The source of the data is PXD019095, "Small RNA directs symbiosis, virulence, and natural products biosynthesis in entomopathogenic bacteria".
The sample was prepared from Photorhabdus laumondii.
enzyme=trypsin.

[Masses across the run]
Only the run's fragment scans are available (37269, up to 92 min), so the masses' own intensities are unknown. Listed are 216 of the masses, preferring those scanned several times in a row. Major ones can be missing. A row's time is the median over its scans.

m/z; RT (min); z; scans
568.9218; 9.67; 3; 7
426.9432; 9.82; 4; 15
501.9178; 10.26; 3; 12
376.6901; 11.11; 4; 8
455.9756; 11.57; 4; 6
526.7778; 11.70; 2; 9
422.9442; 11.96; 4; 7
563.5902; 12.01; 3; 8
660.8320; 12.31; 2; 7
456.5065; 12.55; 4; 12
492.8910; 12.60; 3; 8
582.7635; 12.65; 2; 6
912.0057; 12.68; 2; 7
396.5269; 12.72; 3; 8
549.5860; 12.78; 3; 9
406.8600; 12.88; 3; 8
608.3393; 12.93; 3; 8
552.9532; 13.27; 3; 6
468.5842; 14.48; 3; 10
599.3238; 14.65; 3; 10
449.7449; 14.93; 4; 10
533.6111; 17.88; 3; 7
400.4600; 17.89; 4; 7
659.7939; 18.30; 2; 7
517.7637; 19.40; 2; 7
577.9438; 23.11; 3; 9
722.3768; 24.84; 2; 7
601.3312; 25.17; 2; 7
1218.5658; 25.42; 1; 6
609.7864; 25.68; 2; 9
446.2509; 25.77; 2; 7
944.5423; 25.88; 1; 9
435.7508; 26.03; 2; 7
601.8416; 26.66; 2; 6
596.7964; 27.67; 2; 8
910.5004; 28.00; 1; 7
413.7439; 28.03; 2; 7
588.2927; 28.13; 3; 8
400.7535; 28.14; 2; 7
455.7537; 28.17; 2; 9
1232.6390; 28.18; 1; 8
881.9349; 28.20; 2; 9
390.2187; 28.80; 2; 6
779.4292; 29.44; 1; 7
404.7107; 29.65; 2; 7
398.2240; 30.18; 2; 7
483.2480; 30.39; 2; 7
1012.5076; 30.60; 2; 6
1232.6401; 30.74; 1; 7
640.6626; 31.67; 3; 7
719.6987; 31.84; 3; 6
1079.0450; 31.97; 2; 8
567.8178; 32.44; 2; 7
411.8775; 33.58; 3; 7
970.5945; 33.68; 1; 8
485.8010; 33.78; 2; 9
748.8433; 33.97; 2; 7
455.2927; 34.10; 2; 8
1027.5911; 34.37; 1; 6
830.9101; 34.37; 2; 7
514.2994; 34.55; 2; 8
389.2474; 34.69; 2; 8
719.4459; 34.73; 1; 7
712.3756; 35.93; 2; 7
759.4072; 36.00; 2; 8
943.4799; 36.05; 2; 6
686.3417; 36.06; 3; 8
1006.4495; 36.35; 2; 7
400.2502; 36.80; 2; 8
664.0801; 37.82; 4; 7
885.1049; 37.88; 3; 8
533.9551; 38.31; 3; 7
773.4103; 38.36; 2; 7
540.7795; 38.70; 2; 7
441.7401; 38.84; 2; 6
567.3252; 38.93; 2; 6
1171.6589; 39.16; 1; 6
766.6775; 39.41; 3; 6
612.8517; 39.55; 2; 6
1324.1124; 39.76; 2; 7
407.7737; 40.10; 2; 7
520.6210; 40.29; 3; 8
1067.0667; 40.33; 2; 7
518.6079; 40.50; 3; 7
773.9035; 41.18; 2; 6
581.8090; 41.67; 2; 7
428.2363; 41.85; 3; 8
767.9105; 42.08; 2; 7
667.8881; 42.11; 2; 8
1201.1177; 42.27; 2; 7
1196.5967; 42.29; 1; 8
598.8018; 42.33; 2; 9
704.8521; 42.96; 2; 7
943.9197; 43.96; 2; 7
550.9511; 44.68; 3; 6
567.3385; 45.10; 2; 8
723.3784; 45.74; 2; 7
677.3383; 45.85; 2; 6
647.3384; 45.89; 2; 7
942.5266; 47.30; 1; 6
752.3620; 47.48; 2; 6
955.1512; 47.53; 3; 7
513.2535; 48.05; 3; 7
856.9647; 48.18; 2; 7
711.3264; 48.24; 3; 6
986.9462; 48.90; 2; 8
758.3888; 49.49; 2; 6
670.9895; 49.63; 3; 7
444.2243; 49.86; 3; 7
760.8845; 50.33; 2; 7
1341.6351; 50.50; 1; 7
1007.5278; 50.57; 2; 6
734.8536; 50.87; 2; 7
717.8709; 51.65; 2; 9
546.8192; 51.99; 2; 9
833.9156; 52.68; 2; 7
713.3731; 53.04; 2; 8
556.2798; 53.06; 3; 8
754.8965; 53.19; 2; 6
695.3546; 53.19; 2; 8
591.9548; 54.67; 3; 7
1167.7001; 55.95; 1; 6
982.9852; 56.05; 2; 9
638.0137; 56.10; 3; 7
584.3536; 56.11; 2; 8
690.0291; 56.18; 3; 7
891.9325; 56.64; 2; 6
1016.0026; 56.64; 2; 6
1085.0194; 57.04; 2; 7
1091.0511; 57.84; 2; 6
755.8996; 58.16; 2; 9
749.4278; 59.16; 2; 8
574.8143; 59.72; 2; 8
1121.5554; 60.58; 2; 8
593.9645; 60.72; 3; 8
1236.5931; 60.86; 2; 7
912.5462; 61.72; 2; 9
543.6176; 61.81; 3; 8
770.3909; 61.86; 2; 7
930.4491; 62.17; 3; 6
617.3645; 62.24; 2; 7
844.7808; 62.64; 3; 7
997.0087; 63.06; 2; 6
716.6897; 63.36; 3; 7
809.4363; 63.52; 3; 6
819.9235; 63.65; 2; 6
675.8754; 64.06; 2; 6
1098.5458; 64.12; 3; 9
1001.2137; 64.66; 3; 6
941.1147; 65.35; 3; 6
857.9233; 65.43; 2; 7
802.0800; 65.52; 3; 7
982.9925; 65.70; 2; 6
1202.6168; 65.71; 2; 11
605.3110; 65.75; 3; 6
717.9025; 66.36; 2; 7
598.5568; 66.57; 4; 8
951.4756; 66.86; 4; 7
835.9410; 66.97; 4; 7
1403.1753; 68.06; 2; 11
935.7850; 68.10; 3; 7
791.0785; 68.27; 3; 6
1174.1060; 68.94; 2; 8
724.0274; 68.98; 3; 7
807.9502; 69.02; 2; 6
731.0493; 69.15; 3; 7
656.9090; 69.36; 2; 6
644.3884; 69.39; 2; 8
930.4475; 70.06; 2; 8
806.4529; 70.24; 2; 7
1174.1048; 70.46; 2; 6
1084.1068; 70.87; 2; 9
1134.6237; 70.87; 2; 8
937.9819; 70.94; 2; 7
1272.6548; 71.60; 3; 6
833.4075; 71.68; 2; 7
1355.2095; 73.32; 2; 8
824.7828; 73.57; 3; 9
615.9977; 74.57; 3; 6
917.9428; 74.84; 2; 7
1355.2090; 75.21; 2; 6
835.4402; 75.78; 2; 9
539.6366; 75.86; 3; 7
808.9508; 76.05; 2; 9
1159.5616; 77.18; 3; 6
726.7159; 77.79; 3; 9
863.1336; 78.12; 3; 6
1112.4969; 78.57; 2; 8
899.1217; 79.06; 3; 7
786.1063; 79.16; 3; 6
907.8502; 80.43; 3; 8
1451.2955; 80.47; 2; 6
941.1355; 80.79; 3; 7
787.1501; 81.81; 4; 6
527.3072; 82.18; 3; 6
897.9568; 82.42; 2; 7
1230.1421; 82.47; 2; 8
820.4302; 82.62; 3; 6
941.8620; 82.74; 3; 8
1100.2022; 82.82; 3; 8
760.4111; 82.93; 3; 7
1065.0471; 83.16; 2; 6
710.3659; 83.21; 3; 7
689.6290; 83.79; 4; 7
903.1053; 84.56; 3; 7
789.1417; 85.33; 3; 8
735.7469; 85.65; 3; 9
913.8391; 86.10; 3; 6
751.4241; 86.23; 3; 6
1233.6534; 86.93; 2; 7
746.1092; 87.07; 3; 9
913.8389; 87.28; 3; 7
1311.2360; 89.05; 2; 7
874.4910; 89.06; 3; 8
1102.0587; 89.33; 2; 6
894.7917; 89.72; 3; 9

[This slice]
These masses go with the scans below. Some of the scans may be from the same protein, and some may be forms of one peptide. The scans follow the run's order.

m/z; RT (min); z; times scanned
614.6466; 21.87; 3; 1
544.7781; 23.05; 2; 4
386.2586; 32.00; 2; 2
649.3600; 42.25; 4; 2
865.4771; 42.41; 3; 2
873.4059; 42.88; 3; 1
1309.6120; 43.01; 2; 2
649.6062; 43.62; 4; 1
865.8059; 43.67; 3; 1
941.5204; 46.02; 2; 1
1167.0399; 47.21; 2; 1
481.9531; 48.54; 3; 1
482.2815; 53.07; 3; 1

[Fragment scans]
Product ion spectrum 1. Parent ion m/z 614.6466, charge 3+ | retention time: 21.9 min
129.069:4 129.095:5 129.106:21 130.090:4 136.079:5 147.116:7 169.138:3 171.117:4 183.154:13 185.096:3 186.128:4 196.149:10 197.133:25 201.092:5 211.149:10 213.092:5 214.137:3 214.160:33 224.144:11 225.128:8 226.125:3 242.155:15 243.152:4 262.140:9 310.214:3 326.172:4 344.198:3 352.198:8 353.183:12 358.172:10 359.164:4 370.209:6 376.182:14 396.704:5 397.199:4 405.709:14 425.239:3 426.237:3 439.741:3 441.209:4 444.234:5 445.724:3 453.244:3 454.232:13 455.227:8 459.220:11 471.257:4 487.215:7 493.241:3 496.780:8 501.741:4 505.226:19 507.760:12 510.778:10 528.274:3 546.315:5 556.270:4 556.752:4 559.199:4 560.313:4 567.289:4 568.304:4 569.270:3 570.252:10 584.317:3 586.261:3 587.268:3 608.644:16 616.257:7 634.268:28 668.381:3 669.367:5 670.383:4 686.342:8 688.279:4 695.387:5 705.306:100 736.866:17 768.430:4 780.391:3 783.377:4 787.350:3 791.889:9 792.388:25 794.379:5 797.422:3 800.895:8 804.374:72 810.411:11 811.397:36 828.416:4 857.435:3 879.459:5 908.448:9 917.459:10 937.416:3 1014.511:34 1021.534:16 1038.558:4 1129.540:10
Ranked matches:
* QLQTGGKDPLVAEENDK - 99%
From: DNA-directed RNA polymerase subunit omega (rpoZ, Q7N9P3)
Matched peaks:
* 262.140 = y2
* 376.182 = y3
* 505.226 = y4
* 634.268 = y5
* 705.306 = y6
* 804.374 = y7
* 917.459 = y8
* 1014.511 = y9
* 507.760 = y9^2
* 1129.540 = y10
* 686.342 = y13^2
* 736.866 = y14^2
* 800.895 = y15^2
* 857.435 = y16^2
* 370.209 = b3
* 471.257 = b4
* 528.274 = b5
* 828.416 = b8
* 1038.558 = b10
* 129.106 = y1-H2O
* 358.172 = y3-H2O
* 487.215 = y4-H2O
* 616.257 = y5-H2O
* 688.279 = y6-NH3
* 787.350 = y7-NH3
* 556.270 = y10-H2O^2
* 791.889 = y15-H2O^2
* 792.388 = y15-NH3^2
* 352.198 = b3-H2O
* 353.183 = b3-NH3
* 453.244 = b4-H2O
* 454.232 = b4-NH3
* 567.289 = b6-H2O
* 695.387 = b7-H2O
* 810.411 = b8-H2O
* 811.397 = b8-NH3
* 405.709 = b8-H2O^2
* 908.448 = b9-NH3
* 1021.534 = b10-NH3
* 510.778 = b10-H2O^2
* 560.313 = b11-H2O^2
* 608.644 = p-H2O^3
* 171.117 = internal VA
* 211.149 = internal PL
* 213.092 = internal DP
* 242.155 = internal LQ
* 310.214 = internal PLV
* 326.172 = internal DPL
* 344.198 = internal TGGK
* 425.239 = internal DPLV

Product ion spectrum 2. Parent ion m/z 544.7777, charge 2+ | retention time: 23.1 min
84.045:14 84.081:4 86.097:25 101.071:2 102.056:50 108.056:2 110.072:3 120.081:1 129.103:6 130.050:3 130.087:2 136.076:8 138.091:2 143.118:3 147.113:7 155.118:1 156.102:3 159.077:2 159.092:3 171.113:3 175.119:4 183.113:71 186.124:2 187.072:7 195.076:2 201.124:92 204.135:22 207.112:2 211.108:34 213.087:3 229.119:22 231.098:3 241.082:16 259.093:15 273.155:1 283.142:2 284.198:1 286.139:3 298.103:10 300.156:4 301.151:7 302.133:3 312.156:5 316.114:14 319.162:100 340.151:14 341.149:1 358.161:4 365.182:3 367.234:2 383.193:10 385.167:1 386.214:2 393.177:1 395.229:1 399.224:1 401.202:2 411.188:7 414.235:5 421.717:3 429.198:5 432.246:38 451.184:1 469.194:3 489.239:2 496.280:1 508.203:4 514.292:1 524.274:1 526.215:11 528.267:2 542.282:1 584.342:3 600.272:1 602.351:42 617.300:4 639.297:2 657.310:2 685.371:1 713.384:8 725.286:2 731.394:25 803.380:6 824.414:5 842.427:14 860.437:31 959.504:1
Ranked matches:
* EVEEGLIN(+0.98)GK - 99%
From: DNA-directed RNA polymerase subunit omega (rpoZ, Q7N9P3)
Matched peaks:
* 147.113 = y1
* 204.135 = y2
* 319.162 = y3
* 432.246 = y4
* 602.351 = y6
* 731.394 = y7
* 860.437 = y8
* 959.504 = y9
* 229.119 = b2
* 358.161 = b3
* 657.310 = b6
* 129.103 = y1-H2O
* 130.087 = y1-NH3
* 186.124 = y2-H2O
* 301.151 = y3-H2O
* 302.133 = y3-NH3
* 414.235 = y4-H2O
* 713.384 = y7-H2O
* 842.427 = y8-H2O
* 421.717 = y8-H2O^2
* 211.108 = b2-H2O
* 340.151 = b3-H2O
* 469.194 = b4-H2O
* 526.215 = b5-H2O
* 639.297 = b6-H2O
* 102.056 = a1
* 201.124 = a2
* 143.118 = internal GL-CO
* 159.077 = internal EG-CO
* 171.113 = internal GL
* 187.072 = internal EG
* 231.098 = internal EE-CO
* 241.082 = internal EE-H2O
* 259.093 = internal EE
* 284.198 = internal GLI
* 286.139 = internal IN(+0.98)G
* 298.103 = internal EEG-H2O
* 300.156 = internal EGL
* 316.114 = internal EEG
* 399.224 = internal GLIN(+0.98)
* 429.198 = internal EEGL
* 84.045 = immonium E-H2O
* 84.081 = immonium K-NH3
* 86.097 = immonium L/I
* 341.149 = b3-H2O 13C

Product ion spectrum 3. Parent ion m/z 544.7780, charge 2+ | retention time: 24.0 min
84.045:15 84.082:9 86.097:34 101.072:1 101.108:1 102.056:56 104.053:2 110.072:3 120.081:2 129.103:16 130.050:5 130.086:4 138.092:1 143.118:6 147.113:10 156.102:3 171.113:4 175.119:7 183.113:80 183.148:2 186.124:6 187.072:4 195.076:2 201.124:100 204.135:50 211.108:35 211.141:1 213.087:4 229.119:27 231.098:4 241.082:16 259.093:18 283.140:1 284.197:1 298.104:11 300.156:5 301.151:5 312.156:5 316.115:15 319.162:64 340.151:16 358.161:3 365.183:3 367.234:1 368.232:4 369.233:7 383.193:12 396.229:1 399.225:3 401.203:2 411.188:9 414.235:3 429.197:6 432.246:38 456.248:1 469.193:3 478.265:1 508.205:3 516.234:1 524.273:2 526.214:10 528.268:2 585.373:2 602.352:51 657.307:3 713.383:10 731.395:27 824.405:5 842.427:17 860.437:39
Same precursor as scan 2. Shared peaks include that scan's b6, y1, y2, y3, y4, y6, y7 and y8.
Ranked matches:
* EVEEGLIN(+0.98)GK - 99%
From: DNA-directed RNA polymerase subunit omega (rpoZ, Q7N9P3)
Matched peaks:
* 147.113 = y1
* 204.135 = y2
* 319.162 = y3
* 432.246 = y4
* 602.352 = y6
* 731.395 = y7
* 860.437 = y8
* 229.119 = b2
* 358.161 = b3
* 657.307 = b6
* 129.103 = y1-H2O
* 130.086 = y1-NH3
* 186.124 = y2-H2O
* 301.151 = y3-H2O
* 414.235 = y4-H2O
* 713.383 = y7-H2O
* 842.427 = y8-H2O
* 211.108 = b2-H2O
* 340.151 = b3-H2O
* 469.193 = b4-H2O
* 526.214 = b5-H2O
* 102.056 = a1
* 201.124 = a2
* 143.118 = internal GL-CO
* 171.113 = internal GL
* 187.072 = internal EG
* 231.098 = internal EE-CO
* 241.082 = internal EE-H2O
* 259.093 = internal EE
* 284.197 = internal GLI
* 298.104 = internal EEG-H2O
* 300.156 = internal EGL
* 316.115 = internal EEG
* 399.225 = internal GLIN(+0.98)
* 429.197 = internal EEGL
* 84.045 = immonium E-H2O
* 84.082 = immonium K-NH3
* 86.097 = immonium L/I
* 101.108 = immonium K

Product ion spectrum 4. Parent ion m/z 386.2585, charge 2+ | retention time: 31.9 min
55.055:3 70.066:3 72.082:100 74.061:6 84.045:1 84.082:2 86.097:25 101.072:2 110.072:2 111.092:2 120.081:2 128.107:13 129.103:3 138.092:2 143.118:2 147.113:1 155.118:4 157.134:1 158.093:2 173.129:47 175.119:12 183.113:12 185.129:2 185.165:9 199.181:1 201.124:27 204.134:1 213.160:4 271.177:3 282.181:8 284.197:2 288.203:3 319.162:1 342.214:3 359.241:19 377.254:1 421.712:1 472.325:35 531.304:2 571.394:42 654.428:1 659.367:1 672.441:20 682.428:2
Ranked matches:
* VTVIALR - 99%
From: DNA-directed RNA polymerase subunit omega (rpoZ, Q7N9P3)
Matched peaks:
* 175.119 = y1
* 288.203 = y2
* 359.241 = y3
* 472.325 = y4
* 571.394 = y5
* 672.441 = y6
* 201.124 = b2
* 158.093 = y1-NH3
* 271.177 = y2-NH3
* 342.214 = y3-NH3
* 654.428 = y6-H2O
* 183.113 = b2-H2O
* 282.181 = b3-H2O
* 173.129 = a2
* 377.254 = p-H2O^2
* 157.134 = internal IA-CO
* 185.129 = internal IA
* 185.165 = internal VI-CO
* 213.160 = internal VI
* 284.197 = internal VIA
* 72.082 = immonium V
* 74.061 = immonium T
* 86.097 = immonium L/I

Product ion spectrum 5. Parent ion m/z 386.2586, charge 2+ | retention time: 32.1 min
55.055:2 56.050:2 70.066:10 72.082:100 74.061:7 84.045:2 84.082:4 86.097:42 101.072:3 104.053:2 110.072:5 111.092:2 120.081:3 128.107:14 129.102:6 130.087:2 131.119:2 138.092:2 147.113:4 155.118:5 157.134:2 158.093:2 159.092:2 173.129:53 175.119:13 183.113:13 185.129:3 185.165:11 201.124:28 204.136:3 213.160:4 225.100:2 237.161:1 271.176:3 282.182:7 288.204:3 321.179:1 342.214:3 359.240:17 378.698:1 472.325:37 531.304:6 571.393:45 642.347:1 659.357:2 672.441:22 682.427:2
Same precursor as scan 4 and at about the same time. Recurring here: scan 4's b2, y1, y2, y3, y4, y5 and y6.
Ranked matches:
* VTVIALR - 99%
From: DNA-directed RNA polymerase subunit omega (rpoZ, Q7N9P3)
Matched peaks:
* 175.119 = y1
* 288.204 = y2
* 359.240 = y3
* 472.325 = y4
* 571.393 = y5
* 672.441 = y6
* 201.124 = b2
* 158.093 = y1-NH3
* 271.176 = y2-NH3
* 342.214 = y3-NH3
* 183.113 = b2-H2O
* 282.182 = b3-H2O
* 173.129 = a2
* 157.134 = internal IA-CO
* 185.129 = internal IA
* 185.165 = internal VI-CO
* 213.160 = internal VI
* 72.082 = immonium V
* 74.061 = immonium T
* 86.097 = immonium L/I

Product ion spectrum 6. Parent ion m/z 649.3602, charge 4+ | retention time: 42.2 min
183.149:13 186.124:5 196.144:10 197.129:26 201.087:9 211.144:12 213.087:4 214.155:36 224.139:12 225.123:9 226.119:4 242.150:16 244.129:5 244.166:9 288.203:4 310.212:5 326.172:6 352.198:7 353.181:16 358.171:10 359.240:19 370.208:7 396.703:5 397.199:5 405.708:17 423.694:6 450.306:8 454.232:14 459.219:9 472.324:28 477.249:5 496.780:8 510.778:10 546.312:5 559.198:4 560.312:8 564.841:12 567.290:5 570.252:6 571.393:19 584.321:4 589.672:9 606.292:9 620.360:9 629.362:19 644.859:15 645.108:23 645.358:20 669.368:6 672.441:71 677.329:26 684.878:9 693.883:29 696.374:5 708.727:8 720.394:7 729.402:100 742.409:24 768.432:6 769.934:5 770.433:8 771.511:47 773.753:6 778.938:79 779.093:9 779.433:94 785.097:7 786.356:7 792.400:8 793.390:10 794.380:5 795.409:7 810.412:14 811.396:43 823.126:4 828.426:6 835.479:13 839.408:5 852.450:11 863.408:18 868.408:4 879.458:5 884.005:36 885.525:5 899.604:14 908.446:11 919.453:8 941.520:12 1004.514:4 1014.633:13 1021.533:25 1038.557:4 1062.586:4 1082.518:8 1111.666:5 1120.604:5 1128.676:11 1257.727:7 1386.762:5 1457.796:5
Against scan 1, this peptide measures about 752.49 Da heavier. Shared peaks include that scan's b3, b8 and b10. Shifted by that mass: that scan's y2 to 1014.633 (y9 here), y3 to 1128.676 (y10 here), y4 to 1257.727 (y11 here), y5 to 1386.762 (y12 here), y6 to 1457.796 (y13 here).
Ranked matches:
* QLQTGGKDPLVAEENDKVTVIALR - 99%
From: DNA-directed RNA polymerase subunit omega (rpoZ, Q7N9P3)
Matched peaks:
* 288.203 = y2
* 359.240 = y3
* 472.324 = y4
* 571.393 = y5
* 672.441 = y6
* 771.511 = y7
* 899.604 = y8
* 450.306 = y8^2
* 1014.633 = y9
* 1128.676 = y10
* 564.841 = y10^2
* 1257.727 = y11
* 629.362 = y11^2
* 1386.762 = y12
* 693.883 = y12^2
* 1457.796 = y13
* 729.402 = y13^2
* 778.938 = y14^2
* 835.479 = y15^2
* 884.005 = y16^2
* 589.672 = y16^3
* 941.520 = y17^2
* 1062.586 = y20^2
* 708.727 = y20^3
* 742.409 = y21^3
* 785.097 = y22^3
* 242.150 = b2
* 370.208 = b3
* 828.426 = b8
* 1038.557 = b10
* 620.360 = y11-H2O^2
* 684.878 = y12-H2O^2
* 720.394 = y13-H2O^2
* 769.934 = y14-H2O^2
* 224.139 = b2-H2O
* 225.123 = b2-NH3
* 352.198 = b3-H2O
* 353.181 = b3-NH3
* 454.232 = b4-NH3
* 567.290 = b6-H2O
* 696.374 = b7-NH3
* 810.412 = b8-H2O
* 811.396 = b8-NH3
* 405.708 = b8-H2O^2
* 908.446 = b9-NH3
* 1021.533 = b10-NH3
* 510.778 = b10-H2O^2
* 1120.604 = b11-NH3
* 560.312 = b11-H2O^2
* 839.408 = b16-H2O^2
* 214.155 = a2
* 644.859 = p-H2O^4
* 645.108 = p-NH3^4
* 183.149 = internal PL-CO
* 186.124 = internal GK
* 201.087 = internal AE
* 211.144 = internal PL
* 213.087 = internal DP
* 244.129 = internal KD
* 310.212 = internal PLV
* 326.172 = internal DPL
* 358.171 = internal NDK
* 645.358 = p-NH3^4 13C
* 770.433 = y14-H2O^2 13C
* 779.433 = y14^2 13C

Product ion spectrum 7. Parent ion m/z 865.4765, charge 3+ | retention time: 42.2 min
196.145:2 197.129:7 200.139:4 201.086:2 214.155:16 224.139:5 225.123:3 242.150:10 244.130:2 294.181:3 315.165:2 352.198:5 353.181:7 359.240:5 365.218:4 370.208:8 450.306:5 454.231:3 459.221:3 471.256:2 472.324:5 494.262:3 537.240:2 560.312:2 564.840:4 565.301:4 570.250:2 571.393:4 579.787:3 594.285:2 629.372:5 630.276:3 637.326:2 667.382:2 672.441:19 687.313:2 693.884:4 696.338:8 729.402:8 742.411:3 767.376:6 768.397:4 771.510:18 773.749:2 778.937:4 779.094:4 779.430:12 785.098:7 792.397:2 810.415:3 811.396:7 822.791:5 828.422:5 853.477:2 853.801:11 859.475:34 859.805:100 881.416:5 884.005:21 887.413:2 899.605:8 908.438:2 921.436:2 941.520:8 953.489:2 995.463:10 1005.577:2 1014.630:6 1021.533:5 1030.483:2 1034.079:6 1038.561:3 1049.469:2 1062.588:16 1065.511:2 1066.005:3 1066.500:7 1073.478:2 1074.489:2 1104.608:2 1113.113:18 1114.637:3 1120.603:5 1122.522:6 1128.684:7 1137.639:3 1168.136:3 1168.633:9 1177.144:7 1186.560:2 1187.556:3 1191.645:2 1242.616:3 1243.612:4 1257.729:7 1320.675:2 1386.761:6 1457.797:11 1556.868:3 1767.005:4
The same neutral mass as scan 6, at another charge and at about the same time. The peaks in common include that scan's y13, y13^2, y14^2, y16^2, y17^2, y20^2, y21^3 and y22^3.
Ranked matches:
* QLQTGGKDPLVAEENDKVTVIALR - 99%
From: DNA-directed RNA polymerase subunit omega (rpoZ, Q7N9P3)
Matched peaks:
* 359.240 = y3
* 472.324 = y4
* 571.393 = y5
* 672.441 = y6
* 771.510 = y7
* 899.605 = y8
* 450.306 = y8^2
* 1014.630 = y9
* 1128.684 = y10
* 564.840 = y10^2
* 1257.729 = y11
* 1386.761 = y12
* 693.884 = y12^2
* 1457.797 = y13
* 729.402 = y13^2
* 1556.868 = y14
* 778.937 = y14^2
* 1767.005 = y16
* 884.005 = y16^2
* 941.520 = y17^2
* 1034.079 = y19^2
* 1062.588 = y20^2
* 1113.113 = y21^2
* 742.411 = y21^3
* 1177.144 = y22^2
* 785.098 = y22^3
* 822.791 = y23^3
* 242.150 = b2
* 370.208 = b3
* 471.256 = b4
* 828.422 = b8
* 1038.561 = b10
* 1104.608 = y21-NH3^2
* 1168.136 = y22-H2O^2
* 1168.633 = y22-NH3^2
* 224.139 = b2-H2O
* 225.123 = b2-NH3
* 352.198 = b3-H2O
* 353.181 = b3-NH3
* 454.231 = b4-NH3
* 810.415 = b8-H2O
* 811.396 = b8-NH3
* 1021.533 = b10-NH3
* 1120.603 = b11-NH3
* 560.312 = b11-H2O^2
* 1191.645 = b12-NH3
* 1320.675 = b13-NH3
* 953.489 = b18-NH3^2
* 214.155 = a2
* 859.475 = p-H2O^3
* 859.805 = p-NH3^3
* 201.086 = internal AE
* 244.130 = internal KD

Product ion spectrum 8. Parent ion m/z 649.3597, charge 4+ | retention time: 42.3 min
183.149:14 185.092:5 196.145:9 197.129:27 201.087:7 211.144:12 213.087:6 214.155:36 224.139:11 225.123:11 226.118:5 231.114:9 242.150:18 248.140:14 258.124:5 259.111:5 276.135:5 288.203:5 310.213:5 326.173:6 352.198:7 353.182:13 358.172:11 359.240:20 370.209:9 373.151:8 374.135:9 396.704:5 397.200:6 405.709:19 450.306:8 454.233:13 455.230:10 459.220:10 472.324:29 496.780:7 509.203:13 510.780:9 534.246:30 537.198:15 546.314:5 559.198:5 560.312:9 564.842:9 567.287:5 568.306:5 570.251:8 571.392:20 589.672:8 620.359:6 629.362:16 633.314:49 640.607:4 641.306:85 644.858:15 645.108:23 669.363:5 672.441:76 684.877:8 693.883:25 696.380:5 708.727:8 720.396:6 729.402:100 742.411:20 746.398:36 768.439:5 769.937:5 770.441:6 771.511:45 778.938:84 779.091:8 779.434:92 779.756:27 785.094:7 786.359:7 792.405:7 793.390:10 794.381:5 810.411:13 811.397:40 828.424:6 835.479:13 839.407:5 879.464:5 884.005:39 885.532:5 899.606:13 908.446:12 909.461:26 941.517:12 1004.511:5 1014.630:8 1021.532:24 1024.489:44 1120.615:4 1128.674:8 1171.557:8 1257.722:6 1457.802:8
The same precursor as scan 6 and at about the same time. Shared peaks include that scan's y14^2, y15^2, y16^2, y16^3, y17^2, y20^3, y21^3 and y22^3.
Ranked matches:
* QLQTGGKDPLVAEENDKVTVIALR - 99%
From: DNA-directed RNA polymerase subunit omega (rpoZ, Q7N9P3)
Matched peaks:
* 288.203 = y2
* 359.240 = y3
* 472.324 = y4
* 571.392 = y5
* 672.441 = y6
* 771.511 = y7
* 899.606 = y8
* 450.306 = y8^2
* 1014.630 = y9
* 1128.674 = y10
* 564.842 = y10^2
* 1257.722 = y11
* 629.362 = y11^2
* 693.883 = y12^2
* 1457.802 = y13
* 729.402 = y13^2
* 778.938 = y14^2
* 835.479 = y15^2
* 884.005 = y16^2
* 589.672 = y16^3
* 941.517 = y17^2
* 708.727 = y20^3
* 742.411 = y21^3
* 785.094 = y22^3
* 242.150 = b2
* 370.209 = b3
* 828.424 = b8
* 669.363 = b13^2
* 620.359 = y11-H2O^2
* 684.877 = y12-H2O^2
* 720.396 = y13-H2O^2
* 769.937 = y14-H2O^2
* 224.139 = b2-H2O
* 225.123 = b2-NH3
* 352.198 = b3-H2O
* 353.182 = b3-NH3
* 454.233 = b4-NH3
* 567.287 = b6-H2O
* 810.411 = b8-H2O
* 811.397 = b8-NH3
* 405.709 = b8-H2O^2
* 908.446 = b9-NH3
* 1021.532 = b10-NH3
* 510.780 = b10-H2O^2
* 560.312 = b11-H2O^2
* 839.407 = b16-H2O^2
* 214.155 = a2
* 644.858 = p-H2O^4
* 645.108 = p-NH3^4
* 183.149 = internal PL-CO
* 185.092 = internal DP-CO
* 201.087 = internal AE
* 211.144 = internal PL
* 213.087 = internal DP
* 310.213 = internal PLV
* 326.173 = internal DPL
* 358.172 = internal NDK
* 770.441 = y14-H2O^2 13C
* 779.434 = y14^2 13C
Likely also present: QFDYLVNNMR [z=2] - b2 276.135, y4 534.246, y5 633.314, y6 746.398, y7 909.461, y8 1024.489, y9 1171.557

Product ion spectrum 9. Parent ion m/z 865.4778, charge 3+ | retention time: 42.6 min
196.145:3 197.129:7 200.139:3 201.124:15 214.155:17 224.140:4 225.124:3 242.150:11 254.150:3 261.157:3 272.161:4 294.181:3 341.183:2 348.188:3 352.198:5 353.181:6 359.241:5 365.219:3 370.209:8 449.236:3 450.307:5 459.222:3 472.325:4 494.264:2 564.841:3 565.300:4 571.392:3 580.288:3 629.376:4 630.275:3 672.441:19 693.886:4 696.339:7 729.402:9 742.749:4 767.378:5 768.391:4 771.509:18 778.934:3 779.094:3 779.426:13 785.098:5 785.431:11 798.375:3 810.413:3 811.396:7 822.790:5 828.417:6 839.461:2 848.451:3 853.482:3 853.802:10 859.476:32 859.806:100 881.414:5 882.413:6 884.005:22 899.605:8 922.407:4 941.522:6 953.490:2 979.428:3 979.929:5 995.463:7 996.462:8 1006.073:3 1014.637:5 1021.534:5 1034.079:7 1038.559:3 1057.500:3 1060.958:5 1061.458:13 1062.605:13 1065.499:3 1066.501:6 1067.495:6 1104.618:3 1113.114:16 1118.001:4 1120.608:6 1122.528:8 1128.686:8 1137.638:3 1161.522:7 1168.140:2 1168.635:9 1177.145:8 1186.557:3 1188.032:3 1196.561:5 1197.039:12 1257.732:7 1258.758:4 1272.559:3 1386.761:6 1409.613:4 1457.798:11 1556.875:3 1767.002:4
Same neutral mass as scan 6, at another charge and at about the same time. The peaks in common include that scan's y12, y12^2, y13, y13^2, y14^2, y16^2, y17^2 and y22^3.
Ranked matches:
* QLQTGGKDPLVAEENDKVTVIALR - 99%
From: DNA-directed RNA polymerase subunit omega (rpoZ, Q7N9P3)
Matched peaks:
* 359.241 = y3
* 472.325 = y4
* 571.392 = y5
* 672.441 = y6
* 771.509 = y7
* 899.605 = y8
* 450.307 = y8^2
* 1014.637 = y9
* 1128.686 = y10
* 564.841 = y10^2
* 1386.761 = y12
* 693.886 = y12^2
* 1457.798 = y13
* 729.402 = y13^2
* 1556.875 = y14
* 778.934 = y14^2
* 1767.002 = y16
* 884.005 = y16^2
* 941.522 = y17^2
* 1034.079 = y19^2
* 1113.114 = y21^2
* 1177.145 = y22^2
* 785.098 = y22^3
* 822.790 = y23^3
* 242.150 = b2
* 370.209 = b3
* 828.417 = b8
* 1038.559 = b10
* 1137.638 = b11
* 1168.140 = y22-H2O^2
* 1168.635 = y22-NH3^2
* 224.140 = b2-H2O
* 225.124 = b2-NH3
* 352.198 = b3-H2O
* 353.181 = b3-NH3
* 810.413 = b8-H2O
* 811.396 = b8-NH3
* 1021.534 = b10-NH3
* 1120.608 = b11-NH3
* 953.490 = b18-NH3^2
* 214.155 = a2
* 859.476 = p-H2O^3
* 859.806 = p-NH3^3
* 341.183 = internal KDP
* 785.431 = y22^3 13C
Likely also present: TVASLYDYQAAHADQMTFETSGGK [z=3] - b2 201.124, y3 261.157, b3 272.161, y4 348.188, y5 449.236

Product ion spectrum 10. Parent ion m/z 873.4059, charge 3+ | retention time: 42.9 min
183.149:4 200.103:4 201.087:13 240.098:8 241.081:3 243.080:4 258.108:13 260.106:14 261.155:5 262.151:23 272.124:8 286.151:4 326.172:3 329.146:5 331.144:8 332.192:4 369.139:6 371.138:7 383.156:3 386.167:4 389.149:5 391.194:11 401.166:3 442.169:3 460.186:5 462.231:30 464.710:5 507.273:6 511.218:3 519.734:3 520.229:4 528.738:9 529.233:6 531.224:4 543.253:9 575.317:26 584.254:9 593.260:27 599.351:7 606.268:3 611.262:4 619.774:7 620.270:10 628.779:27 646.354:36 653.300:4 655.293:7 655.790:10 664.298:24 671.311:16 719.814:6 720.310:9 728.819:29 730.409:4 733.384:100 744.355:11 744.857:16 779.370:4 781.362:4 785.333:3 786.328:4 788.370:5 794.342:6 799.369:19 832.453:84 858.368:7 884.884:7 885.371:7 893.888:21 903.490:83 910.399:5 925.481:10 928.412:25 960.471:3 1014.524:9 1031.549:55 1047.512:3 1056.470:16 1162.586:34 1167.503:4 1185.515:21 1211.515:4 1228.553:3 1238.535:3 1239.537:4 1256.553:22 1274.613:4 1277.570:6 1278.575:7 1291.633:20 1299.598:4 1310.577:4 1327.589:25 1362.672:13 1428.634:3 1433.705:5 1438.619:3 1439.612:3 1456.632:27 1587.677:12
Ranked matches:
* ERQEQQEQEAAEMQAVSAIAESR - 99%
From: DNA-directed RNA polymerase subunit omega (rpoZ, Q7N9P3)
Matched peaks:
* 262.151 = y2
* 391.194 = y3
* 462.231 = y4
* 575.317 = y5
* 646.354 = y6
* 733.384 = y7
* 832.453 = y8
* 903.490 = y9
* 1031.549 = y10
* 1162.586 = y11
* 1291.633 = y12
* 1362.672 = y13
* 1433.705 = y14
* 286.151 = b2
* 543.253 = b4
* 671.311 = b5
* 799.369 = b6
* 928.412 = b7
* 464.710 = b7^2
* 1056.470 = b8
* 528.738 = b8^2
* 1185.515 = b9
* 593.260 = b9^2
* 1256.553 = b10
* 628.779 = b10^2
* 1327.589 = b11
* 664.298 = b11^2
* 1456.632 = b12
* 728.819 = b12^2
* 1587.677 = b13
* 794.342 = b13^2
* 858.368 = b14^2
* 893.888 = b15^2
* 1014.524 = y10-NH3
* 507.273 = y10-H2O^2
* 1274.613 = y12-NH3
* 653.300 = b5-H2O
* 781.362 = b6-H2O
* 519.734 = b8-H2O^2
* 520.229 = b8-NH3^2
* 1167.503 = b9-H2O
* 584.254 = b9-H2O^2
* 1238.535 = b10-H2O
* 619.774 = b10-H2O^2
* 620.270 = b10-NH3^2
* 655.293 = b11-H2O^2
* 655.790 = b11-NH3^2
* 1438.619 = b12-H2O
* 1439.612 = b12-NH3
* 719.814 = b12-H2O^2
* 720.310 = b12-NH3^2
* 785.333 = b13-H2O^2
* 884.884 = b15-H2O^2
* 885.371 = b15-NH3^2
* 1228.553 = a10
* 1299.598 = a11
* 1428.634 = a12
* 200.103 = internal QA
* 201.087 = internal EA
* 240.098 = internal QE-H2O
* 258.108 = internal QE
* 260.106 = internal MQ
* 272.124 = internal EAA
* 329.146 = internal QEA
* 331.144 = internal MQA
* 371.138 = internal EMQ-H2O
* 386.167 = internal QEQ
* 389.149 = internal EMQ
* 401.166 = internal EAAE
* 460.186 = internal AEMQ
* 529.233 = b8^2 13C
* 1239.537 = b10-H2O 13C
Likely also present: IGSPLDDSTEMGPLANK [z=2] - y2 261.155, y3 332.192, y6 599.351, y9 960.471, y10 1047.512, y12 1277.570

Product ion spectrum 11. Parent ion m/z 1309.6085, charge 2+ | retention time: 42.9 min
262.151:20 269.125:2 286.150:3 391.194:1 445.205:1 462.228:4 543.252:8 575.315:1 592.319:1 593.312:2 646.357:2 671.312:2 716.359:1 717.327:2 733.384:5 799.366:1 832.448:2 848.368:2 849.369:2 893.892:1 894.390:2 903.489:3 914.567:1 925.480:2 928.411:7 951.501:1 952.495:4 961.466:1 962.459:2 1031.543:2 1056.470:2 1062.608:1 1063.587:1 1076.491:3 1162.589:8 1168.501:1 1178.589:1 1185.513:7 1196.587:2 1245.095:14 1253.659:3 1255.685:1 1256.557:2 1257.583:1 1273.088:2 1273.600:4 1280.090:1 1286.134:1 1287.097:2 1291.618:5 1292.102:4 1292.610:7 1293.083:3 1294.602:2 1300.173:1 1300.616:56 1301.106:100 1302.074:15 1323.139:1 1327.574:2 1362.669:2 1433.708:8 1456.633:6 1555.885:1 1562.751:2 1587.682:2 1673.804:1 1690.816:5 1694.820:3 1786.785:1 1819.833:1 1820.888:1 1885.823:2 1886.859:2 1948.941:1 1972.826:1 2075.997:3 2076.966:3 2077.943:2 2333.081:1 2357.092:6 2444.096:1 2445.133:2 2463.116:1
Same neutral mass as scan 10, in a different charge state and at about the same time. The peaks in common include that scan's y7, y8, y9, y10, y11, y12, y13 and y14.
Ranked matches:
* ERQEQQEQEAAEMQAVSAIAESR - 99%
From: DNA-directed RNA polymerase subunit omega (rpoZ, Q7N9P3)
Matched peaks:
* 262.151 = y2
* 391.194 = y3
* 462.228 = y4
* 575.315 = y5
* 646.357 = y6
* 733.384 = y7
* 832.448 = y8
* 903.489 = y9
* 1031.543 = y10
* 1162.589 = y11
* 1291.618 = y12
* 1362.669 = y13
* 1433.708 = y14
* 1562.751 = y15
* 1690.816 = y16
* 1819.833 = y17
* 2075.997 = y19
* 2333.081 = y21
* 1245.095 = y22^2
* 286.150 = b2
* 543.252 = b4
* 671.312 = b5
* 799.366 = b6
* 928.411 = b7
* 1056.470 = b8
* 1185.513 = b9
* 1256.557 = b10
* 1327.574 = b11
* 1456.633 = b12
* 1587.682 = b13
* 1786.785 = b15
* 893.892 = b15^2
* 1885.823 = b16
* 1972.826 = b17
* 2357.092 = b21
* 2444.096 = b22
* 445.205 = y4-NH3
* 716.359 = y7-NH3
* 1273.600 = y12-H2O
* 1673.804 = y16-NH3
* 269.125 = b2-NH3
* 1168.501 = b9-NH3
* 849.369 = b14-H2O^2
* 1300.616 = p-H2O^2
* 1301.106 = p-NH3^2
* 894.390 = b15^2 13C
* 1292.610 = y12 13C
* 2445.133 = b22 13C

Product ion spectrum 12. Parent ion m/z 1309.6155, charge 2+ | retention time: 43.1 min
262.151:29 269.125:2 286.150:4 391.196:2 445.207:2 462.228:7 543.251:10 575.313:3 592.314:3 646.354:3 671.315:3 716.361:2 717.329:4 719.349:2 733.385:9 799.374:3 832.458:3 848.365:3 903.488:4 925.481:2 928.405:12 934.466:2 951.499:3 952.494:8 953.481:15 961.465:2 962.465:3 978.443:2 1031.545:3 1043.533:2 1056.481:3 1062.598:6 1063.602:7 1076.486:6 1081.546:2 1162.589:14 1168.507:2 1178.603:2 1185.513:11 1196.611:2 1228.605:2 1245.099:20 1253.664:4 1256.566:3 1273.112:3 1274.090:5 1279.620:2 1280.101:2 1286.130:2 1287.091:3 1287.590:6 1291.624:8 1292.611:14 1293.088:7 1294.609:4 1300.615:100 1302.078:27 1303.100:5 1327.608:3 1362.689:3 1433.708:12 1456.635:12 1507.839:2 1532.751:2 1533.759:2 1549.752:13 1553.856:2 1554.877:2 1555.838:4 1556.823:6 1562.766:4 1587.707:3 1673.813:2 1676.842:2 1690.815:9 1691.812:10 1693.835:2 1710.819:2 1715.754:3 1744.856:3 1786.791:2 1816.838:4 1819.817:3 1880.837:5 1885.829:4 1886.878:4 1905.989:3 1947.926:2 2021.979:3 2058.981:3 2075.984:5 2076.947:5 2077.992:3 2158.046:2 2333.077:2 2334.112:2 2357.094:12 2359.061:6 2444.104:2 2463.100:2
Same precursor as scan 11 and at about the same time. Shared peaks include that scan's y13, y14, y15, y16, y17, y19, y21 and y22^2.
Ranked matches:
* ERQEQQEQEAAEMQAVSAIAESR - 99%
From: DNA-directed RNA polymerase subunit omega (rpoZ, Q7N9P3)
Matched peaks:
* 262.151 = y2
* 391.196 = y3
* 462.228 = y4
* 575.313 = y5
* 646.354 = y6
* 733.385 = y7
* 832.458 = y8
* 903.488 = y9
* 1031.545 = y10
* 1162.589 = y11
* 1291.624 = y12
* 1362.689 = y13
* 1433.708 = y14
* 1562.766 = y15
* 1690.815 = y16
* 1819.817 = y17
* 1947.926 = y18
* 2075.984 = y19
* 2333.077 = y21
* 1245.099 = y22^2
* 286.150 = b2
* 543.251 = b4
* 671.315 = b5
* 799.374 = b6
* 928.405 = b7
* 1056.481 = b8
* 1185.513 = b9
* 1256.566 = b10
* 1327.608 = b11
* 1456.635 = b12
* 1587.707 = b13
* 1715.754 = b14
* 1786.791 = b15
* 1885.829 = b16
* 2357.094 = b21
* 2444.104 = b22
* 445.207 = y4-NH3
* 716.361 = y7-NH3
* 1673.813 = y16-NH3
* 2058.981 = y19-NH3
* 269.125 = b2-NH3
* 1168.507 = b9-NH3
* 978.443 = b17-NH3^2
* 1300.615 = p-H2O^2
* 1691.812 = y16 13C
* 2334.112 = y21 13C

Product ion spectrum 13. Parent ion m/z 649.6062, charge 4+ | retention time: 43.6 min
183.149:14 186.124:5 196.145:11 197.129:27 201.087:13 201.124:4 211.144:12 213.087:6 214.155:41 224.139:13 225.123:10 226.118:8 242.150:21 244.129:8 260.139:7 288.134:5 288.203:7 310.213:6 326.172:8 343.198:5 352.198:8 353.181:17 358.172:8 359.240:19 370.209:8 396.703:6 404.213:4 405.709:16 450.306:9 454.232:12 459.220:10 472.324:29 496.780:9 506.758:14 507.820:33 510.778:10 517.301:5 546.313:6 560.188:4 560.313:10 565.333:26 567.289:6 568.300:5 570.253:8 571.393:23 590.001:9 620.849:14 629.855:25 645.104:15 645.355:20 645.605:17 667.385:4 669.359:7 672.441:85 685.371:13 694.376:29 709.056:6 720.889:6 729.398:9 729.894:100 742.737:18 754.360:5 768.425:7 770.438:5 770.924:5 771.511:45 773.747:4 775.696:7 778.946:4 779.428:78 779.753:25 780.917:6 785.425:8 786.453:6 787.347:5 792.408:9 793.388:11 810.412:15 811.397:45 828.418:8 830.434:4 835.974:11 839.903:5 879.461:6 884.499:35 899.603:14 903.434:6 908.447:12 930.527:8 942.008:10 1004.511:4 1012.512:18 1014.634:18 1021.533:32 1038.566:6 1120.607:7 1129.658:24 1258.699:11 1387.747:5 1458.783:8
Against scan 6, this peptide measures about 0.98 Da heavier. Shared peaks include that scan's y3, y4, y5, y6, y7, y8, y8^2 and y9. Moved by the same mass, divided by the ion's charge: that scan's y10 to 1129.658, y10^2 to 565.333, y11 to 1258.699, y11^2 to 629.855, y12 to 1387.747.
Ranked matches:
* QLQTGGKDPLVAEEN(+0.98)DKVTVIALR - 99%
From: DNA-directed RNA polymerase subunit omega (rpoZ, Q7N9P3)
Matched peaks:
* 288.203 = y2
* 359.240 = y3
* 472.324 = y4
* 571.393 = y5
* 672.441 = y6
* 771.511 = y7
* 899.603 = y8
* 450.306 = y8^2
* 1014.634 = y9
* 507.820 = y9^2
* 1129.658 = y10
* 565.333 = y10^2
* 1258.699 = y11
* 629.855 = y11^2
* 1387.747 = y12
* 694.376 = y12^2
* 1458.783 = y13
* 729.894 = y13^2
* 779.428 = y14^2
* 835.974 = y15^2
* 884.499 = y16^2
* 590.001 = y16^3
* 942.008 = y17^2
* 709.056 = y20^3
* 742.737 = y21^3
* 785.425 = y22^3
* 242.150 = b2
* 370.209 = b3
* 828.418 = b8
* 1038.566 = b10
* 669.359 = b13^2
* 620.849 = y11-H2O^2
* 685.371 = y12-H2O^2
* 720.889 = y13-H2O^2
* 224.139 = b2-H2O
* 225.123 = b2-NH3
* 352.198 = b3-H2O
* 353.181 = b3-NH3
* 454.232 = b4-NH3
* 567.289 = b6-H2O
* 810.412 = b8-H2O
* 811.397 = b8-NH3
* 405.709 = b8-H2O^2
* 908.447 = b9-NH3
* 1021.533 = b10-NH3
* 510.778 = b10-H2O^2
* 1120.607 = b11-NH3
* 560.313 = b11-H2O^2
* 839.903 = b16-H2O^2
* 214.155 = a2
* 645.104 = p-H2O^4
* 645.355 = p-NH3^4
* 183.149 = internal PL-CO
* 186.124 = internal GK
* 201.087 = internal AE
* 201.124 = internal VT
* 211.144 = internal PL
* 213.087 = internal DP
* 244.129 = internal KD
* 310.213 = internal PLV
* 326.172 = internal DPL
* 343.198 = internal LQT
* 358.172 = internal GGKD
* 645.605 = p-NH3^4 13C

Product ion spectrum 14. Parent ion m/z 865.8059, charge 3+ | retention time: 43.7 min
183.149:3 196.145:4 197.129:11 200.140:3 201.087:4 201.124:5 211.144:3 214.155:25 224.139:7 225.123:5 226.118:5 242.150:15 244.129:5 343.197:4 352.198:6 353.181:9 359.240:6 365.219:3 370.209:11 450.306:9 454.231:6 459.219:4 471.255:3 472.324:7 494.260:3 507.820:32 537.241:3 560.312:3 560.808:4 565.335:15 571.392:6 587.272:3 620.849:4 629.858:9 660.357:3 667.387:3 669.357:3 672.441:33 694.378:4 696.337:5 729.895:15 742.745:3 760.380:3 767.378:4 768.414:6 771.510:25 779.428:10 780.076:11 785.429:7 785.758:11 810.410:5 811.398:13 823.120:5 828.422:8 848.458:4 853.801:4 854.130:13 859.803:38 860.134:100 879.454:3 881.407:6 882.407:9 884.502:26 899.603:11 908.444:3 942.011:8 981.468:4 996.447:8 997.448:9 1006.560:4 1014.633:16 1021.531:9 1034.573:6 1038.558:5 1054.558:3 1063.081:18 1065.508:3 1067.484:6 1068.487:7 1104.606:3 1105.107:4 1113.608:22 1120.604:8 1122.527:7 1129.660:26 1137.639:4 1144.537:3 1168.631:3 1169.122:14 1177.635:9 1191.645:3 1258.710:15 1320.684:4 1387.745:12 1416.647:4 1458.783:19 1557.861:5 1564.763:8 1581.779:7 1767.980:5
Same neutral mass as scan 13, in a different charge state and at about the same time. Recurring here: scan 13's y12^2, y13, y13^2, y14^2, y16^2, y17^2, y21^3 and y22^3.
Ranked matches:
* QLQTGGKDPLVAEEN(+0.98)DKVTVIALR - 99%
From: DNA-directed RNA polymerase subunit omega (rpoZ, Q7N9P3)
Matched peaks:
* 359.240 = y3
* 472.324 = y4
* 571.392 = y5
* 672.441 = y6
* 771.510 = y7
* 899.603 = y8
* 450.306 = y8^2
* 1014.633 = y9
* 507.820 = y9^2
* 1129.660 = y10
* 565.335 = y10^2
* 1258.710 = y11
* 629.858 = y11^2
* 1387.745 = y12
* 694.378 = y12^2
* 1458.783 = y13
* 729.895 = y13^2
* 1557.861 = y14
* 779.428 = y14^2
* 1767.980 = y16
* 884.502 = y16^2
* 942.011 = y17^2
* 1034.573 = y19^2
* 1063.081 = y20^2
* 1113.608 = y21^2
* 742.745 = y21^3
* 1177.635 = y22^2
* 785.429 = y22^3
* 823.120 = y23^3
* 242.150 = b2
* 370.209 = b3
* 471.255 = b4
* 828.422 = b8
* 1038.558 = b10
* 669.357 = b13^2
* 1581.779 = b15
* 620.849 = y11-H2O^2
* 1054.558 = y20-NH3^2
* 1104.606 = y21-H2O^2
* 1168.631 = y22-H2O^2
* 1169.122 = y22-NH3^2
* 224.139 = b2-H2O
* 225.123 = b2-NH3
* 352.198 = b3-H2O
* 353.181 = b3-NH3
* 454.231 = b4-NH3
* 810.410 = b8-H2O
* 811.398 = b8-NH3
* 908.444 = b9-NH3
* 1021.531 = b10-NH3
* 1120.604 = b11-NH3
* 560.312 = b11-H2O^2
* 560.808 = b11-NH3^2
* 1191.645 = b12-NH3
* 1320.684 = b13-NH3
* 660.357 = b13-H2O^2
* 1564.763 = b15-NH3
* 214.155 = a2
* 859.803 = p-H2O^3
* 860.134 = p-NH3^3
* 183.149 = internal PL-CO
* 201.087 = internal AE
* 201.124 = internal VT
* 211.144 = internal PL
* 244.129 = internal KD
* 343.197 = internal LQT
* 785.758 = y22^3 13C
* 1105.107 = y21-H2O^2 13C

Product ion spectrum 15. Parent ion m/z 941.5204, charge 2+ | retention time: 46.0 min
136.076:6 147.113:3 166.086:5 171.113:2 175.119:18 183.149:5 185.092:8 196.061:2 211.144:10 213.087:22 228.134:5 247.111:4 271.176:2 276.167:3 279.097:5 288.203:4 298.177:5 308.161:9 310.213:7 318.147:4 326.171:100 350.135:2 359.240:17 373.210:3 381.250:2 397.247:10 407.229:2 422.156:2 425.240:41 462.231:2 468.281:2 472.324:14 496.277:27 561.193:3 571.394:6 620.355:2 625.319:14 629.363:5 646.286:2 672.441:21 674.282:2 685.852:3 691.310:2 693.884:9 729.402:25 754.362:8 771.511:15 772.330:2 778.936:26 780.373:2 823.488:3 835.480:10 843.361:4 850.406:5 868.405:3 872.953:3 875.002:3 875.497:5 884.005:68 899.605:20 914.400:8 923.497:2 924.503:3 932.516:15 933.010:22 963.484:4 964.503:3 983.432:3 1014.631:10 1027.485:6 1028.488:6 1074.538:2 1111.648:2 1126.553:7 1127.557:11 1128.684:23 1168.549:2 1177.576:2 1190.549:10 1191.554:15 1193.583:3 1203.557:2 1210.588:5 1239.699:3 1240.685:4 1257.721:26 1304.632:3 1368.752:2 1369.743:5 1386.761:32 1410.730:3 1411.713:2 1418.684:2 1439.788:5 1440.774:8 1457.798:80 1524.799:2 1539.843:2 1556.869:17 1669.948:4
Relative to scan 7, the neutral mass is about 712.38 Da lighter. Recurring here: scan 7's y11, y12, y12^2, y13, y13^2, y14, y14^2 and y16^2. Shifted by that mass: that scan's b10 to 326.171 (b3 here).
Ranked matches:
* DPLVAEENDKVTVIALR - 99%
From: DNA-directed RNA polymerase subunit omega (rpoZ, Q7N9P3)
Matched peaks:
* 175.119 = y1
* 288.203 = y2
* 359.240 = y3
* 472.324 = y4
* 571.394 = y5
* 672.441 = y6
* 771.511 = y7
* 899.605 = y8
* 1014.631 = y9
* 1128.684 = y10
* 1257.721 = y11
* 629.363 = y11^2
* 1386.761 = y12
* 693.884 = y12^2
* 1457.798 = y13
* 729.402 = y13^2
* 1556.869 = y14
* 778.936 = y14^2
* 1669.948 = y15
* 835.480 = y15^2
* 884.005 = y16^2
* 213.087 = b2
* 326.171 = b3
* 425.240 = b4
* 496.277 = b5
* 625.319 = b6
* 754.362 = b7
* 868.405 = b8
* 983.432 = b9
* 1210.588 = b11
* 271.176 = y2-NH3
* 1111.648 = y10-NH3
* 1239.699 = y11-H2O
* 1240.685 = y11-NH3
* 620.355 = y11-H2O^2
* 1368.752 = y12-H2O
* 1369.743 = y12-NH3
* 1439.788 = y13-H2O
* 1440.774 = y13-NH3
* 1539.843 = y14-NH3
* 875.002 = y16-H2O^2
* 875.497 = y16-NH3^2
* 308.161 = b3-H2O
* 407.229 = b4-H2O
* 185.092 = a2
* 298.177 = a3
* 397.247 = a4
* 468.281 = a5
* 932.516 = p-H2O^2
* 933.010 = p-NH3^2
* 171.113 = internal VA
* 183.149 = internal PL-CO
* 211.144 = internal PL
* 310.213 = internal PLV
* 381.250 = internal PLVA

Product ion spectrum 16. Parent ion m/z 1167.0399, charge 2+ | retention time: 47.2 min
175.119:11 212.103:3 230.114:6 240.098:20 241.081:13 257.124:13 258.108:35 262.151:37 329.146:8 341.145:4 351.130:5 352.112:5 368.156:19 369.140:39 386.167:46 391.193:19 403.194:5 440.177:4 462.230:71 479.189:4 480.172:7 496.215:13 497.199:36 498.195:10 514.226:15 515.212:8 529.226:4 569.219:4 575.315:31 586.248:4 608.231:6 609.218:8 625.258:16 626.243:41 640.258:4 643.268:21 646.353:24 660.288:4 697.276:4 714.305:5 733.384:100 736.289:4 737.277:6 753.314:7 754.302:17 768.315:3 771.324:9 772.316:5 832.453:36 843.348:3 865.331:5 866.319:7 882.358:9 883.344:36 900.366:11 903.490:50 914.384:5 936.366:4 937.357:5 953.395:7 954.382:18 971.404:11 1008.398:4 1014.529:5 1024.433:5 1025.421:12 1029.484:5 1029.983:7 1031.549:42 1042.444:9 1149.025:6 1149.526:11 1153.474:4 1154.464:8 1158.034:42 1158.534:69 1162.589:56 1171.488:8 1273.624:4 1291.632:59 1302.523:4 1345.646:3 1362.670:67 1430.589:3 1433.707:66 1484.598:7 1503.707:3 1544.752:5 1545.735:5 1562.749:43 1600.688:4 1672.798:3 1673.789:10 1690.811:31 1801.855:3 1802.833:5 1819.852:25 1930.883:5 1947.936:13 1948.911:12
Against scan 10, the neutral mass is about 285.13 Da lighter. Shared peaks include scan 10's y7, y8, y9, y10, y11, y12, y13 and y14. Moved by the same mass: scan 10's b6 to 514.226 (b4 here), b7 to 643.268 (b5 here), b8 to 771.324 (b6 here), b9 to 900.366 (b7 here), b10 to 971.404 (b8 here).
Ranked matches:
* QEQQEQEAAEMQAVSAIAESR - 99%
From: DNA-directed RNA polymerase subunit omega (rpoZ, Q7N9P3)
Matched peaks:
* 175.119 = y1
* 262.151 = y2
* 391.193 = y3
* 462.230 = y4
* 575.315 = y5
* 646.353 = y6
* 733.384 = y7
* 832.453 = y8
* 903.490 = y9
* 1031.549 = y10
* 1162.589 = y11
* 1291.632 = y12
* 1362.670 = y13
* 1433.707 = y14
* 1562.749 = y15
* 1690.811 = y16
* 1819.852 = y17
* 258.108 = b2
* 386.167 = b3
* 514.226 = b4
* 643.268 = b5
* 771.324 = b6
* 900.366 = b7
* 971.404 = b8
* 1042.444 = b9
* 1171.488 = b10
* 1302.523 = b11
* 1430.589 = b12
* 1600.688 = b14
* 1014.529 = y10-NH3
* 1273.624 = y12-H2O
* 1345.646 = y13-NH3
* 1544.752 = y15-H2O
* 1545.735 = y15-NH3
* 1672.798 = y16-H2O
* 1673.789 = y16-NH3
* 1801.855 = y17-H2O
* 1802.833 = y17-NH3
* 1930.883 = y18-NH3
* 1029.484 = y19-H2O^2
* 1029.983 = y19-NH3^2
* 240.098 = b2-H2O
* 241.081 = b2-NH3
* 368.156 = b3-H2O
* 369.140 = b3-NH3
* 496.215 = b4-H2O
* 497.199 = b4-NH3
* 625.258 = b5-H2O
* 626.243 = b5-NH3
* 753.314 = b6-H2O
* 754.302 = b6-NH3
* 882.358 = b7-H2O
* 883.344 = b7-NH3
* 953.395 = b8-H2O
* 954.382 = b8-NH3
* 1024.433 = b9-H2O
* 1025.421 = b9-NH3
* 1153.474 = b10-H2O
* 1154.464 = b10-NH3
* 1484.598 = b13-NH3
* 230.114 = a2
* 1158.034 = p-H2O^2
* 1158.534 = p-NH3^2
* 257.124 = internal QQ
* 329.146 = internal QEA
* 515.212 = internal EQQE
* 498.195 = b4-NH3 13C
* 772.316 = b6 13C

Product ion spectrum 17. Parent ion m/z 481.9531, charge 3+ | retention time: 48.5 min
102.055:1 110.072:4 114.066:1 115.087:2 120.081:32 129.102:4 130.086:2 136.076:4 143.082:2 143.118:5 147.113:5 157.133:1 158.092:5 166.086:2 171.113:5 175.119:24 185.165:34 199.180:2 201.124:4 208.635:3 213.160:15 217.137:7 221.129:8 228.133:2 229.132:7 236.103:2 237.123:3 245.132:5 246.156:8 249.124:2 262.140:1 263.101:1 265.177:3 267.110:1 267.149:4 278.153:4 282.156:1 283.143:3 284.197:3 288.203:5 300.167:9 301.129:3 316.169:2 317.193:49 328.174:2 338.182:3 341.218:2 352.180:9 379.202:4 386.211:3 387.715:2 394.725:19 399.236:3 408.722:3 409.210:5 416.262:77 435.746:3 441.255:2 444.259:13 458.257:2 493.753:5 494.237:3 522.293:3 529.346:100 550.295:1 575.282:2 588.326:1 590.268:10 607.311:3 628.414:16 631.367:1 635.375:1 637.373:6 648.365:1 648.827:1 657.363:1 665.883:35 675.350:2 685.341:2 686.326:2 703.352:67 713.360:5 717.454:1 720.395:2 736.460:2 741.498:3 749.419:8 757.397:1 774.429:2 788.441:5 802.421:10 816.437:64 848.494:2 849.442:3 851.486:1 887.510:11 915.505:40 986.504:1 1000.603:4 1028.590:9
Ranked matches:
* IGNRFDLVLVAAR - 99%
From: DNA-directed RNA polymerase subunit omega (rpoZ, Q7N9P3)
Matched peaks:
* 175.119 = y1
* 246.156 = y2
* 317.193 = y3
* 416.262 = y4
* 208.635 = y4^2
* 529.346 = y5
* 265.177 = y5^2
* 628.414 = y6
* 741.498 = y7
* 637.373 = y11^2
* 665.883 = y12^2
* 444.259 = y12^3
* 171.113 = b2
* 441.255 = b4
* 588.326 = b5
* 703.352 = b6
* 352.180 = b6^2
* 816.437 = b7
* 408.722 = b7^2
* 915.505 = b8
* 458.257 = b8^2
* 1028.590 = b9
* 635.375 = b12^2
* 158.092 = y1-NH3
* 229.132 = y2-NH3
* 300.167 = y3-NH3
* 399.236 = y4-NH3
* 685.341 = b6-H2O
* 686.326 = b6-NH3
* 143.118 = a2
* 675.350 = a6
* 788.441 = a7
* 887.510 = a8
* 1000.603 = a9
* 115.087 = internal AA-CO
* 143.082 = internal AA
* 185.165 = internal LV-CO
* 213.160 = internal LV
* 263.101 = internal FD
* 284.197 = internal LVA
* 328.174 = internal GNR
* 120.081 = immonium F

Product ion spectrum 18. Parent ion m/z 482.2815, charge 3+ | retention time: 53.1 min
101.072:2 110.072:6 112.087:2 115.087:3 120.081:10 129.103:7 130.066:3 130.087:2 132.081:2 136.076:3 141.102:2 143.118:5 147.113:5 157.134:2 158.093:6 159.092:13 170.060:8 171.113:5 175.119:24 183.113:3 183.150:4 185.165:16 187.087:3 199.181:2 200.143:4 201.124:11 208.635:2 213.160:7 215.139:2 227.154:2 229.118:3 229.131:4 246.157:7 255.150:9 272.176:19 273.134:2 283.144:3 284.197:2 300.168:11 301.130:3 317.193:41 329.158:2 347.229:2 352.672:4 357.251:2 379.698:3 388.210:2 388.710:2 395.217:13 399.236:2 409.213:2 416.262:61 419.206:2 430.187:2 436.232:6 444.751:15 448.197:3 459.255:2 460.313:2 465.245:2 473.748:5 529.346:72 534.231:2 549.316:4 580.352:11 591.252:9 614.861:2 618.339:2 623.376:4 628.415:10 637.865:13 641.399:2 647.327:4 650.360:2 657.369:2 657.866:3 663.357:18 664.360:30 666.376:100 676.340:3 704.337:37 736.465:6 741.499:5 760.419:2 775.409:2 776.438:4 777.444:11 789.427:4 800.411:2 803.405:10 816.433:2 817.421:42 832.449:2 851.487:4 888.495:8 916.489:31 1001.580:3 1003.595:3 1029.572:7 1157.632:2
Compared with scan 17, this peptide measures about 0.99 Da heavier. Recurring here: that scan's y1, y2, y3, y4, y4^2, y5, y6 and y7. Moved by the same mass, divided by the ion's charge: that scan's b6 to 704.337, b6^2 to 352.672, b7 to 817.421, b7^2 to 409.213, b8 to 916.489.
Ranked matches:
* IGN(+0.98)RFDLVLVAAR - 99%
From: DNA-directed RNA polymerase subunit omega (rpoZ, Q7N9P3)
Matched peaks:
* 175.119 = y1
* 246.157 = y2
* 317.193 = y3
* 416.262 = y4
* 208.635 = y4^2
* 529.346 = y5
* 628.415 = y6
* 741.499 = y7
* 1003.595 = y9
* 580.352 = y10^2
* 637.865 = y11^2
* 666.376 = y12^2
* 171.113 = b2
* 704.337 = b6
* 352.672 = b6^2
* 817.421 = b7
* 409.213 = b7^2
* 916.489 = b8
* 1029.572 = b9
* 158.093 = y1-NH3
* 229.131 = y2-NH3
* 300.168 = y3-NH3
* 399.236 = y4-NH3
* 657.369 = y12-H2O^2
* 657.866 = y12-NH3^2
* 143.118 = a2
* 676.340 = a6
* 789.427 = a7
* 888.495 = a8
* 1001.580 = a9
* 185.165 = internal LV-CO
* 201.124 = internal DL-CO
* 213.160 = internal LV
* 229.118 = internal DL
* 284.197 = internal LVA
* 329.158 = internal GN(+0.98)R
* 419.206 = internal N(+0.98)RF
* 534.231 = internal N(+0.98)RFD
* 112.087 = immonium R-NH3
* 120.081 = immonium F

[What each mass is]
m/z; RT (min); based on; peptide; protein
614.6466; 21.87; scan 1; QLQTGGKDPLVAEENDK; rpoZ
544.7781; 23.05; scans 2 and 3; EVEEGLIN(+0.98)GK; rpoZ
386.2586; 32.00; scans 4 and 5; VTVIALR; rpoZ
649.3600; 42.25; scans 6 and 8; QLQTGGKDPLVAEENDKVTVIALR; rpoZ
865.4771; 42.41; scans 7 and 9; QLQTGGKDPLVAEENDKVTVIALR; rpoZ
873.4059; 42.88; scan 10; ERQEQQEQEAAEMQAVSAIAESR; rpoZ
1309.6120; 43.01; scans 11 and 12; ERQEQQEQEAAEMQAVSAIAESR; rpoZ
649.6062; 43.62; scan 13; QLQTGGKDPLVAEEN(+0.98)DKVTVIALR; rpoZ
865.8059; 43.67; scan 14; QLQTGGKDPLVAEEN(+0.98)DKVTVIALR; rpoZ
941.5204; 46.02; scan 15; DPLVAEENDKVTVIALR; rpoZ
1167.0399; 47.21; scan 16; QEQQEQEAAEMQAVSAIAESR; rpoZ
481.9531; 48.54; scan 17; IGNRFDLVLVAAR; rpoZ
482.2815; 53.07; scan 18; IGN(+0.98)RFDLVLVAAR; rpoZ

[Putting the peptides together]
- Scans 1, 2, 3, 4, 5, 6, 7, 8, 9, 10, 11, 12, 13, 14, 15, 16, 17 and 18: 8 peptides of DNA-directed RNA polymerase subunit omega (rpoZ, Q7N9P3). These scans cover residues 13-25, 29-62 and 68-90 of its 91 residues.